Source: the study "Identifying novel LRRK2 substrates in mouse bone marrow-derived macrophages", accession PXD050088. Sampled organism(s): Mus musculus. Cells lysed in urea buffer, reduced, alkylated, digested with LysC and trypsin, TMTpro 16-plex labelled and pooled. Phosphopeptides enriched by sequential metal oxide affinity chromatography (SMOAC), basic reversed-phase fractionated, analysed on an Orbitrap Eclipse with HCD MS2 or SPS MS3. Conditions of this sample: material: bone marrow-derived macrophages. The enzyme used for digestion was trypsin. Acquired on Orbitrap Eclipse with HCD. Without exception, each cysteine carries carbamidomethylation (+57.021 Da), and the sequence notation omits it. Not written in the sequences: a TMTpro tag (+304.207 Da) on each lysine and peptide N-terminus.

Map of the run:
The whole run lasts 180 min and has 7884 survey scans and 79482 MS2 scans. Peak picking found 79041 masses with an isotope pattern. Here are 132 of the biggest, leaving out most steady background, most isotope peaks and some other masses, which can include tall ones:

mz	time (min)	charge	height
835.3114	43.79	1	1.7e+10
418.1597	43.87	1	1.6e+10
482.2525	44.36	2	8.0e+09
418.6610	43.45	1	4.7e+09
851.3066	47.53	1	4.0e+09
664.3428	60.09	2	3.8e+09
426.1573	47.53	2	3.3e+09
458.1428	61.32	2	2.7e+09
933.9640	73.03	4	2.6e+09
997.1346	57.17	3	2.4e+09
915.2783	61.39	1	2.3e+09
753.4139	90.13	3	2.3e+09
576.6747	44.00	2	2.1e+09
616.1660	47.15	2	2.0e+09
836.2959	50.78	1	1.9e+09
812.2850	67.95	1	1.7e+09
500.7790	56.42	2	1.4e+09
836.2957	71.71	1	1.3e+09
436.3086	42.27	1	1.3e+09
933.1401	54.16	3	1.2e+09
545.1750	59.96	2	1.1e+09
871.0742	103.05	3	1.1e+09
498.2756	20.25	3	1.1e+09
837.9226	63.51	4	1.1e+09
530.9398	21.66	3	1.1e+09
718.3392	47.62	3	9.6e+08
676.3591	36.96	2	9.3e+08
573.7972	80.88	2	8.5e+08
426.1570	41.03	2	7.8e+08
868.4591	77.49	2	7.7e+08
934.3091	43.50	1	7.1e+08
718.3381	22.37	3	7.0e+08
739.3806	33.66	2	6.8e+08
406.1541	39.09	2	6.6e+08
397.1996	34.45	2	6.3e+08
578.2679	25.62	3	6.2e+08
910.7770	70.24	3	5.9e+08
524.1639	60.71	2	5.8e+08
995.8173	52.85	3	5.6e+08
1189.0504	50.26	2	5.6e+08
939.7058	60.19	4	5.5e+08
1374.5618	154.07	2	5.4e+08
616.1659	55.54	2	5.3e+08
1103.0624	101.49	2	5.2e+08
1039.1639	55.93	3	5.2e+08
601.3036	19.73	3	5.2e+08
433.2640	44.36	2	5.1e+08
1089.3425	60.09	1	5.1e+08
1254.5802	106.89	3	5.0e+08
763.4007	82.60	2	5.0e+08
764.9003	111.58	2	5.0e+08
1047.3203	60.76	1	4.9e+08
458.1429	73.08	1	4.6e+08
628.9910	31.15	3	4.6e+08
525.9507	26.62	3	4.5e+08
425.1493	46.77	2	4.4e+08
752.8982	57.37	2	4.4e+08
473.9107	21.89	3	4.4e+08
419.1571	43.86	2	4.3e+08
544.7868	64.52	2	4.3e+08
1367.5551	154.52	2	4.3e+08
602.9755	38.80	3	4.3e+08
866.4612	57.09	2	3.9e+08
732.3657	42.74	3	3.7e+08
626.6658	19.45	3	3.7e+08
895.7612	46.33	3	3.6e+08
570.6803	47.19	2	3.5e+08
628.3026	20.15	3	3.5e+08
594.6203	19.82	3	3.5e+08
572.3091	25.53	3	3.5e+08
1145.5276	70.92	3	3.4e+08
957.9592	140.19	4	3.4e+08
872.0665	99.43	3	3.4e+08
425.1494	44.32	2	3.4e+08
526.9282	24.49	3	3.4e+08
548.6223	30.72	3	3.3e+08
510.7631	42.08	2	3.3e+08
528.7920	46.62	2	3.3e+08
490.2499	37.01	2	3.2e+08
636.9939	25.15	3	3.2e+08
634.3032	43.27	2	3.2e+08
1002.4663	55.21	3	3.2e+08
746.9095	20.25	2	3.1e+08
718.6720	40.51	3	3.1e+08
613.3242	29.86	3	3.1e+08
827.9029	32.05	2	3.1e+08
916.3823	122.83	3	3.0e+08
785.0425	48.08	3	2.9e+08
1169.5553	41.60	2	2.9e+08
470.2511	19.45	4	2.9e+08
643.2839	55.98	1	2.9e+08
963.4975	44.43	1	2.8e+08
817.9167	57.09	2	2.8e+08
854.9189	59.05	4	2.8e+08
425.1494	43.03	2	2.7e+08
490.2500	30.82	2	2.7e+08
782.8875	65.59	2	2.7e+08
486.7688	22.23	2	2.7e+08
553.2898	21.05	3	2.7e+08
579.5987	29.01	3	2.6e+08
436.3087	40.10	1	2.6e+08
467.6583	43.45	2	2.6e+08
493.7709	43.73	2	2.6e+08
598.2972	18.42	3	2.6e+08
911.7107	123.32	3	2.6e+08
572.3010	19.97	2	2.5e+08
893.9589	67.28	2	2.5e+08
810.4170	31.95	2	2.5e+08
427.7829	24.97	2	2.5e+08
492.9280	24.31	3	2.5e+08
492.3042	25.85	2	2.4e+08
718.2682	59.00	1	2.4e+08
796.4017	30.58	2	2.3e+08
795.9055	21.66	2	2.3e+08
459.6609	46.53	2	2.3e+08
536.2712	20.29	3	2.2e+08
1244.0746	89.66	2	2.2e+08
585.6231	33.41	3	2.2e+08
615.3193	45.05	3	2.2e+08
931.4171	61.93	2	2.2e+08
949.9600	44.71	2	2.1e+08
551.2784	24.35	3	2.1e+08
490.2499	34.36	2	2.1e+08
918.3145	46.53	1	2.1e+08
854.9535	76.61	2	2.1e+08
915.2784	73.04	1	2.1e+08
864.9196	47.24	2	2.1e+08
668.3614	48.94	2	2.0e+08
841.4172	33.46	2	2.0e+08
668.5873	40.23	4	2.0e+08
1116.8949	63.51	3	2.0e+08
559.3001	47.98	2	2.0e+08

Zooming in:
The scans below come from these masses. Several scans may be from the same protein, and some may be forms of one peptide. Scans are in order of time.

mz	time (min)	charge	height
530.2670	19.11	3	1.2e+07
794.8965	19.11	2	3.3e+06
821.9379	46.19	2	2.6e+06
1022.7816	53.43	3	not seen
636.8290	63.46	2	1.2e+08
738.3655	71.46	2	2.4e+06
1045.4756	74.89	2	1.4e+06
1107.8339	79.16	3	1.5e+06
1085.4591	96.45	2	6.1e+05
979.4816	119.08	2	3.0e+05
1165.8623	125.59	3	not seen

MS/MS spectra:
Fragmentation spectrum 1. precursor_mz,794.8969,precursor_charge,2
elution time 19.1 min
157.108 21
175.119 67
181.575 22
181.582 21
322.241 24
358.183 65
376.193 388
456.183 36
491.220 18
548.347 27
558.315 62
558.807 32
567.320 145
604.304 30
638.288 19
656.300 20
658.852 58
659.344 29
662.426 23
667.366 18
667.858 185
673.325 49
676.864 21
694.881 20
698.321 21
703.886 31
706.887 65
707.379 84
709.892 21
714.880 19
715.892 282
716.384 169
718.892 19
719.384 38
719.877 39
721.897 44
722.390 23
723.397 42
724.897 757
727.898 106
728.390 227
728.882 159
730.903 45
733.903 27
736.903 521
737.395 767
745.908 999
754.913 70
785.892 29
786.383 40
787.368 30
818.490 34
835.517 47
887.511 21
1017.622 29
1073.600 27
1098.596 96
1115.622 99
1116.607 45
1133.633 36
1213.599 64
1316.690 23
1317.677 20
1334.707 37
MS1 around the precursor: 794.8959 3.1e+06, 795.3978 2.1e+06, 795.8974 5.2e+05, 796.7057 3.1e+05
Sequence: SRRNS[+79.9663]LDGGSR
Probability: 0.99
From: Kinesin-like protein KIF1C (Kif1c, O35071)
Fragment matches:
y1-H2O	157.108
y1	175.119
y4-H2O	358.183
y4	376.193
y5	491.220
b2	548.347
b7-H3PO4++	558.315
y6	604.304
b10-H3PO4++	658.852
y7-H3PO4	673.325
parent-H3PO4++	745.908
parent-H2O++	785.892
parent-NH3++	786.383
y8-H3PO4	787.368
b4	818.490
b5-H3PO4	887.511
b7-H3PO4	1115.622
b7	1213.599
b10-H3PO4	1316.690

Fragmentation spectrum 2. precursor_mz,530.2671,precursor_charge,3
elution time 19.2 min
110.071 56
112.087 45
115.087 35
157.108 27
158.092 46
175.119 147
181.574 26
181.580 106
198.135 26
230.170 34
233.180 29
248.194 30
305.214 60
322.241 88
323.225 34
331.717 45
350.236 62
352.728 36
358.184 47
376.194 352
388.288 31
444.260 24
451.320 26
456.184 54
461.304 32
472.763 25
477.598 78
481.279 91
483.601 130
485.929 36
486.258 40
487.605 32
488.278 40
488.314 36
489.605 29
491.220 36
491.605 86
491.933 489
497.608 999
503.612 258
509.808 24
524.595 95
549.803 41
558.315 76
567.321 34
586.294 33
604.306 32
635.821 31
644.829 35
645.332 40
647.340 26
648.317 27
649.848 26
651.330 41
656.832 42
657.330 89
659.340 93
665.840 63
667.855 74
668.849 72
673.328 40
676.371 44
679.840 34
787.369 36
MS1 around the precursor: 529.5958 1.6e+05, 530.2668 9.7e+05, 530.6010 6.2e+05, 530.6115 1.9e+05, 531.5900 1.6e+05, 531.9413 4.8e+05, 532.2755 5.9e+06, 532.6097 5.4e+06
The same neutral mass as scan 1, at another charge and at about the same time. The peaks in common include that scan's y1, y4, y5 and y6.
Sequence: SRRNS[+79.9663]LDGGSR
Probability: 0.98
From: Kinesin-like protein KIF1C (Kif1c, O35071)
Fragment matches:
R-NH3 immonium	112.087
y1-H2O	157.108
y1-NH3	158.092
y1	175.119
tag ion	305.214
b3++	352.728
y4-H2O	358.184
y4	376.194
b5-H3PO4++	444.260
y5	491.220
parent-H3PO4+++	497.608
parent-NH3+++	524.595
b7-H3PO4++	558.315
y6-H2O	586.294
y6	604.306
b8++	635.821
y7-H3PO4	673.328
y8-H3PO4	787.369

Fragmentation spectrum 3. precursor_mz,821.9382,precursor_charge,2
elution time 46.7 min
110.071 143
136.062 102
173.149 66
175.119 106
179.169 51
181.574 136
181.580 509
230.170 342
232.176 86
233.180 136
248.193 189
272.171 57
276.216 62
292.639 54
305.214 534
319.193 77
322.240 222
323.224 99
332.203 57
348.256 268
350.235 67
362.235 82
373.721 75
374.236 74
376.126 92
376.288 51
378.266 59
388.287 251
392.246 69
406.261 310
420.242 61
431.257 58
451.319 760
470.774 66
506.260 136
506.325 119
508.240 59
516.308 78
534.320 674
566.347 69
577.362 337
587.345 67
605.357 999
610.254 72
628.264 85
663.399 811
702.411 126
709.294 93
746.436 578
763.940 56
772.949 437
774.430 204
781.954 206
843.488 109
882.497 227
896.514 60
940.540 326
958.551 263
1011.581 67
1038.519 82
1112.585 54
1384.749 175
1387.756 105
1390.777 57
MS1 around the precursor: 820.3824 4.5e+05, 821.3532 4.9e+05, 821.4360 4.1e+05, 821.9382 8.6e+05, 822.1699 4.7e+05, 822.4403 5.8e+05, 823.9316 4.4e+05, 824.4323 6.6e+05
Sequence: TQAPPT[+79.9663]PDK
Probability: 0.99
From: Solute carrier family 12 member 7 (Slc12a7, Q9WVL3)
Fragment matches:
tag ion	305.214
y4-H3PO4++	373.721
internal PPT[+79.9663]	376.126
a1	378.266
b1	406.261
y1	451.319
y6-H3PO4++	470.774
a2	506.325
b2-H2O	516.308
b2	534.320
y2	566.347
a3	577.362
b3-H2O	587.345
b3	605.357
y3	663.399
b4	702.411
y4-H3PO4	746.436
parent-H3PO4++	772.949
y5-H3PO4	843.488
b6-H3PO4	882.497
y6-H3PO4	940.540
y7-H3PO4	1011.581
y6	1038.519

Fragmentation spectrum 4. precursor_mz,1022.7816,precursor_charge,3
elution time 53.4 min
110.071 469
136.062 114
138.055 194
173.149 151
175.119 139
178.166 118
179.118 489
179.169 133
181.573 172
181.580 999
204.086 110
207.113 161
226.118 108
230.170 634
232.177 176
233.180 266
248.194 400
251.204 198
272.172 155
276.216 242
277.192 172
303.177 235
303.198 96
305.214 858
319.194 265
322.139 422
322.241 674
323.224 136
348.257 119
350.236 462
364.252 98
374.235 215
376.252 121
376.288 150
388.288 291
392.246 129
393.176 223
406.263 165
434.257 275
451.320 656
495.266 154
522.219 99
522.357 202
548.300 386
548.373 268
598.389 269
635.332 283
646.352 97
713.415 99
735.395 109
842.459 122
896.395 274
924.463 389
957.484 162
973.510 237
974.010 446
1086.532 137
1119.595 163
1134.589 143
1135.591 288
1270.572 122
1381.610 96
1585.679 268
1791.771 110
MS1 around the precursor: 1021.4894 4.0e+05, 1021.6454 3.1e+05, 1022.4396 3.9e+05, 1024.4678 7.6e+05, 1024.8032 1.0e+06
Sequence: unknown

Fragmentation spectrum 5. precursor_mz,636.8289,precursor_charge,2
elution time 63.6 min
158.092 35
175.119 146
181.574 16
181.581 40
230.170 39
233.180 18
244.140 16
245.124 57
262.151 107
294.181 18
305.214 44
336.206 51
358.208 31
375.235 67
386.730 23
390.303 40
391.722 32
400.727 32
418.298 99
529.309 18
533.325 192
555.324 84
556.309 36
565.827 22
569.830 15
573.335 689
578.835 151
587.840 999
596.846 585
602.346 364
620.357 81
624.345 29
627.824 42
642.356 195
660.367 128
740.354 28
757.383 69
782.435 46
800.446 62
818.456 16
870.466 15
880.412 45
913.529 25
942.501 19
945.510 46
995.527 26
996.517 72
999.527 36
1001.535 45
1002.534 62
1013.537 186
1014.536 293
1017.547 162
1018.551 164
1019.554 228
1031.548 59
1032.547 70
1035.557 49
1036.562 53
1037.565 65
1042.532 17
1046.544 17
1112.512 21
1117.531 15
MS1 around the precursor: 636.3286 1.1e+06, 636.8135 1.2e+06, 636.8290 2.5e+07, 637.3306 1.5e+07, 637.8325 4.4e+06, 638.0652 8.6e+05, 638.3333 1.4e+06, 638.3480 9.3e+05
Sequence: LDS[+79.9663]PTLSR
Probability: 0.99
From: Sodium/hydrogen exchanger 1 (Slc9a1, Q61165)
Fragment matches:
y1-NH3	158.092
y1	175.119
y2-H2O	244.140
y2-NH3	245.124
y2	262.151
tag ion	305.214
y3-NH3	358.208
y3	375.235
a1	390.303
b1	418.298
b2	533.325
y5-H2O	555.324
y5-NH3	556.309
y5	573.335
parent-H3PO4++	587.840
b3-H3PO4	602.346
parent-H2O++	627.824
y6-H3PO4	642.356
y7-H3PO4	757.383
b5-H3PO4	800.446
b5-H2O	880.412
b6-H3PO4	913.529

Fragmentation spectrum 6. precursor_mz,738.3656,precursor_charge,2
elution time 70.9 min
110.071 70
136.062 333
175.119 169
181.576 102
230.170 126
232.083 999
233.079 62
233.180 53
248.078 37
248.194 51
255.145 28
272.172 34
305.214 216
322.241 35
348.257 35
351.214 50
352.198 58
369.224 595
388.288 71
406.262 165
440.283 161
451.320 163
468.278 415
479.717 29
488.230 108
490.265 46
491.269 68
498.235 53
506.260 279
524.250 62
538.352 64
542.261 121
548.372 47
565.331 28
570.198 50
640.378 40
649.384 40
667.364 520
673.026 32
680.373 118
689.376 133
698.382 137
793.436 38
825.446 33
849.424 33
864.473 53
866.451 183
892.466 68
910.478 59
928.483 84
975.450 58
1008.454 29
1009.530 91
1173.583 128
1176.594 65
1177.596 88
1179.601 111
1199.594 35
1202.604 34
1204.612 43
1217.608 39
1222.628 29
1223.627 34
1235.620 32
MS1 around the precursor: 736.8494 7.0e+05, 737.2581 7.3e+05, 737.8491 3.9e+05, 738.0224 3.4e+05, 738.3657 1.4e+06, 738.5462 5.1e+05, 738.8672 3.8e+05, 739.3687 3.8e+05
Sequence: YPPYTT[+79.9663]PPR
Probability: 0.85
Other candidates: YPPYT[+79.9663]TPPR, probability 0.15
The doubt is over which residue is modified.
From: Kinesin-like protein KIF1C (Kif1c, O35071)
Fragment matches for the first candidate:
y1	175.119
y2-NH3	255.145
y2	272.172
tag ion	305.214
y3-H2O	351.214
y3-NH3	352.198
y3	369.224
a1	440.283
b1	468.278
b2	565.331
parent-H3PO4++	689.376
b4	825.446
y8-H3PO4	910.478
y8	1008.454
b6-H3PO4	1009.530

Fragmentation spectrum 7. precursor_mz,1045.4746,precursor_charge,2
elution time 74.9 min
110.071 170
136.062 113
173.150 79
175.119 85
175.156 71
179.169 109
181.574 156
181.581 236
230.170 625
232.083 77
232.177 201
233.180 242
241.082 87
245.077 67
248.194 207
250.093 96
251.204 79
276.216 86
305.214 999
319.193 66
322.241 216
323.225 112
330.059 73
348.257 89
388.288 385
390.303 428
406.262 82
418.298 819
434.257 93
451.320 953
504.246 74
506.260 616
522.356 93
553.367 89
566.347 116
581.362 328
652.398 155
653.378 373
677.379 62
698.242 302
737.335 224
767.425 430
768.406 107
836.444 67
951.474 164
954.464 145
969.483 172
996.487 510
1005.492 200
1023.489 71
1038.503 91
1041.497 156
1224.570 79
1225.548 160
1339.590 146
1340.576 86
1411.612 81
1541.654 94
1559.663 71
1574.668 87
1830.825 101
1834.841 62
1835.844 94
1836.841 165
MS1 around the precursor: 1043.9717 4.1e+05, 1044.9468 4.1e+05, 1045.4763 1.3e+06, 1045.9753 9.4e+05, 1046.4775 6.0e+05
Sequence: LYADSDS[+79.9663]GEDSDK
Probability: 0.70
Other candidates: LYADS[+79.9663]DSGEDSDK, probability 0.25
The doubt is over which residue is modified.
From: Kinesin-like protein KIF1C (Kif1c, O35071)
Fragment matches for the first candidate:
internal ED	245.077
tag ion	305.214
a1	390.303
b1	418.298
y1	451.320
a2	553.367
y2	566.347
b2	581.362
b3	652.398
y3	653.378
b4	767.425
y4	768.406
b5-H2O	836.444
b6-H2O	951.474
y6	954.464
b6	969.483
parent-H3PO4++	996.487
y7-H3PO4	1023.489
b7-H3PO4	1038.503
b9-H3PO4	1224.570
y9-H3PO4	1225.548
b10-H3PO4	1339.590
y10-H3PO4	1340.576
y11-H3PO4	1411.612
b12-H3PO4	1541.654
y12-H3PO4	1574.668

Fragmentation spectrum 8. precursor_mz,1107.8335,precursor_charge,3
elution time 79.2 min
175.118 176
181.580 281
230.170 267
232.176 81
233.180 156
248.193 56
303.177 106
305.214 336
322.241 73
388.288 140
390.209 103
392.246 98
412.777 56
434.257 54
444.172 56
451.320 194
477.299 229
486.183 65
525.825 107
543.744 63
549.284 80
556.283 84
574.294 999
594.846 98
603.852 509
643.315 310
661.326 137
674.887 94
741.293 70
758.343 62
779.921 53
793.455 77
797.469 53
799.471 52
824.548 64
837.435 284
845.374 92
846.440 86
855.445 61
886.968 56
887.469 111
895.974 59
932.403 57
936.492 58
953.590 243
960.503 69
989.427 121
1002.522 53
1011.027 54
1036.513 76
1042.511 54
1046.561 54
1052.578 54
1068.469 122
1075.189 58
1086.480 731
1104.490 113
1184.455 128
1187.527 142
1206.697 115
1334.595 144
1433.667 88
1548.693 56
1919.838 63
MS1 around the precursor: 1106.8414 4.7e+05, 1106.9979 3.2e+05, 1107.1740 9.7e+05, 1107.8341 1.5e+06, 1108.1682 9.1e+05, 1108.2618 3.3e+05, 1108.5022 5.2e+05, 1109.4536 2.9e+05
Sequence: SKEPSS[+79.9663]PGTDDVFTPGSSDS[+79.9663]PSSQR via the M+1 peak
Probability: 0.85
Other candidates: SKEPS[+79.9663]SPGTDDVFTPGSSDS[+79.9663]PSSQR via the M+1 peak, probability 0.10
The doubt is over which residue is modified.
From: Sodium/hydrogen exchanger 1 (Slc9a1, Q61165)
Fragment matches for the first candidate:
y1	175.118
y2	303.177
tag ion	305.214
y3	390.209
b1	392.246
b2++	412.777
internal PGSSD	444.172
b3++	477.299
internal PGTDD	486.183
b4++	525.825
y11-H3PO4++	543.744
y5-H2O	556.283
y5	574.294
b6-H3PO4++	603.852
y6-H3PO4	643.315
y6	741.293
y7-H3PO4	758.343
b2	824.548
y8-H3PO4	845.374
b11-H3PO4++	846.440
b12-H3PO4++	895.974
y9-H3PO4	932.403
b3	953.590
y10-H3PO4	989.427
y11-H3PO4	1086.480
y11	1184.455
y12-H3PO4	1187.527
b6-H3PO4	1206.697
y13-H3PO4	1334.595
y14-H3PO4	1433.667
y15-H3PO4	1548.693

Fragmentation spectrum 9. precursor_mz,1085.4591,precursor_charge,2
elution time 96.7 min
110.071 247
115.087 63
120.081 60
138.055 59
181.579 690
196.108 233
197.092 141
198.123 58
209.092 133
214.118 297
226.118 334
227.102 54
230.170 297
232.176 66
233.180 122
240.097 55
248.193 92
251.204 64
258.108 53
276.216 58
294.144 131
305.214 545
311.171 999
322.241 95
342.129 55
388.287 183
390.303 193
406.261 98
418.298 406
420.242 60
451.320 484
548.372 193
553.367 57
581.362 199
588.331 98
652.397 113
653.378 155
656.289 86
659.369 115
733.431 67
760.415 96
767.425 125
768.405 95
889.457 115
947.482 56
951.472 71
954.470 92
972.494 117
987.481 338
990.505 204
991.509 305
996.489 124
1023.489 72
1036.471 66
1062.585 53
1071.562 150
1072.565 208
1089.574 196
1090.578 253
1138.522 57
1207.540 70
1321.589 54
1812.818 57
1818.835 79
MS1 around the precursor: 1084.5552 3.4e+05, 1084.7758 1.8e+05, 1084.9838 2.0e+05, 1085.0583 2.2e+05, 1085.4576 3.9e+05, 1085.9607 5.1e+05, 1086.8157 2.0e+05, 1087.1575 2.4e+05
Sequence: LYADS[+79.9663]DS[+79.9663]GEDSDK
Probability: 0.99
From: Kinesin-like protein KIF1C (Kif1c, O35071)
Fragment matches:
tag ion	305.214
a1	390.303
b1	418.298
y1	451.320
a2	553.367
b2	581.362
b3	652.397
y3	653.378
b4	767.425
y4	768.405
b6-H3PO4	951.472
y6	954.470
y7-H3PO4	1023.489
parent-H3PO4++	1036.471
y8-H3PO4	1138.522

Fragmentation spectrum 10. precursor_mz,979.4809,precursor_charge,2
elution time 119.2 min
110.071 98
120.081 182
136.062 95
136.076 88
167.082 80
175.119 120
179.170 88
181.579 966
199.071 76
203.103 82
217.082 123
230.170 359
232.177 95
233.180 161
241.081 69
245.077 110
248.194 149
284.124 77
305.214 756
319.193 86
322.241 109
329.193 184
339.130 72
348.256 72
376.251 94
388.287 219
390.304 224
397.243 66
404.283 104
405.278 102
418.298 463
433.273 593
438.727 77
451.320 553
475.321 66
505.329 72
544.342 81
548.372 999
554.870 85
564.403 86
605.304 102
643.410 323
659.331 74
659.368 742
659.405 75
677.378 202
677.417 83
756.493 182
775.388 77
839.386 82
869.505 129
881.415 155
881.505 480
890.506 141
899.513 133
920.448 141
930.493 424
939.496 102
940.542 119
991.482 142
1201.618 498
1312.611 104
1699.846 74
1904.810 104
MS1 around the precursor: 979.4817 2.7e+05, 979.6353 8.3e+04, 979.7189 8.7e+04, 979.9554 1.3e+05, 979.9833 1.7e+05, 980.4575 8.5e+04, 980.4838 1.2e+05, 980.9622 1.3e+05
Sequence: IGS[+79.9663]DPLAY[+79.9663]EPK
Probability: 0.99
From: Sodium/hydrogen exchanger 1 (Slc9a1, Q61165)
Fragment matches:
Y immonium	136.076
tag ion	305.214
a1	390.304
b1	418.298
y1	451.320
b2	475.321
b3-H3PO4	544.342
y2	548.372
b4-H3PO4	659.368
y3-H2O	659.405
y3	677.417
b6-H3PO4	869.505
y4	920.448
parent-H3PO4++	930.493
b7-H3PO4	940.542
y5	991.482
y7	1201.618
b9-H3PO4	1312.611

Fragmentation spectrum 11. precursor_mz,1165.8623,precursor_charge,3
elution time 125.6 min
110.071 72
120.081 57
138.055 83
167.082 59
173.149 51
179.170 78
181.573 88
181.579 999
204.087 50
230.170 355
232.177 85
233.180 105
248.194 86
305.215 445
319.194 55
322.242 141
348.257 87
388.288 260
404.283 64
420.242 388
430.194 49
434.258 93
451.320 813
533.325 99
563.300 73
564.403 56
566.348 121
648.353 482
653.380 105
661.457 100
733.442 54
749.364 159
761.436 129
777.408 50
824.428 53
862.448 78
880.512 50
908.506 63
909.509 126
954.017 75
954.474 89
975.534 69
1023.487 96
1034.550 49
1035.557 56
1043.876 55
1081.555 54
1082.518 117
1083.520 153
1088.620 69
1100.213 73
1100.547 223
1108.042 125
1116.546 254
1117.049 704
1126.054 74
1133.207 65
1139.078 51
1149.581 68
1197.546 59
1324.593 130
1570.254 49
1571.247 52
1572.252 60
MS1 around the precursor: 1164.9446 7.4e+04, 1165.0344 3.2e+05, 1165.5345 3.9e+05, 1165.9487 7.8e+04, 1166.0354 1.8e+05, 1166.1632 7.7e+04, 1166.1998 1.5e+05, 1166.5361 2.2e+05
Sequence: EEADLLLEQQRLYADS[+79.9663]DS[+79.9663]GEDSDK via the M+1 peak
Probability: 0.50
Other candidates: EEADLLLEQQRLY[+79.9663]ADSDS[+79.9663]GEDSDK via the M+1 peak, probability 0.30; EEADLLLEQQRLY[+79.9663]ADS[+79.9663]DSGEDSDK via the M+1 peak, probability 0.05
The doubt is over which residue is modified.
From: Kinesin-like protein KIF1C (Kif1c, O35071)
Fragment matches for the first candidate:
tag ion	305.215
b1	434.258
y1	451.320
b2	563.300
y2	566.348
y3	653.380
b4	749.364
b5	862.448
y6	954.474
b6	975.534
y7-H3PO4	1023.487
b7	1088.620

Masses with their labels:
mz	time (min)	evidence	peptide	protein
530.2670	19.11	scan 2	SRRNS[+79.9663]LDGGSR	Kif1c
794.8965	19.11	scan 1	SRRNS[+79.9663]LDGGSR	Kif1c
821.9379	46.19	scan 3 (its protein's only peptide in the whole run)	TQAPPT[+79.9663]PDK	Slc12a7 (rests on one peptide)
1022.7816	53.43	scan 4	unknown	-
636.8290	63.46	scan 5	LDS[+79.9663]PTLSR	Slc9a1
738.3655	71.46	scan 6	YPPYTT[+79.9663]PPR (site uncertain)	Kif1c
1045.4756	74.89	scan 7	LYADSDS[+79.9663]GEDSDK (site uncertain)	Kif1c
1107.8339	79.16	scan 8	SKEPSS[+79.9663]PGTDDVFTPGSSDS[+79.9663]PSSQR via the M+1 peak (site uncertain)	Slc9a1
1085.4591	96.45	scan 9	LYADS[+79.9663]DS[+79.9663]GEDSDK	Kif1c
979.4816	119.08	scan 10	IGS[+79.9663]DPLAY[+79.9663]EPK	Slc9a1
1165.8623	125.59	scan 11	EEADLLLEQQRLYADS[+79.9663]DS[+79.9663]GEDSDK via the M+1 peak (site uncertain)	Kif1c

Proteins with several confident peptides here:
- Scans 1, 2, 6, 7, 9 and 11: 4 peptides of Kinesin-like protein KIF1C (Kif1c, O35071). These scans cover residues 659-682, 1027-1037 and 1075-1083 of its 1100 residues.
- Scans 5, 8 and 10: 3 peptides of Sodium/hydrogen exchanger 1 (Slc9a1, Q61165). These scans cover residues 695-702, 705-715 and 771-795 of its 820 residues.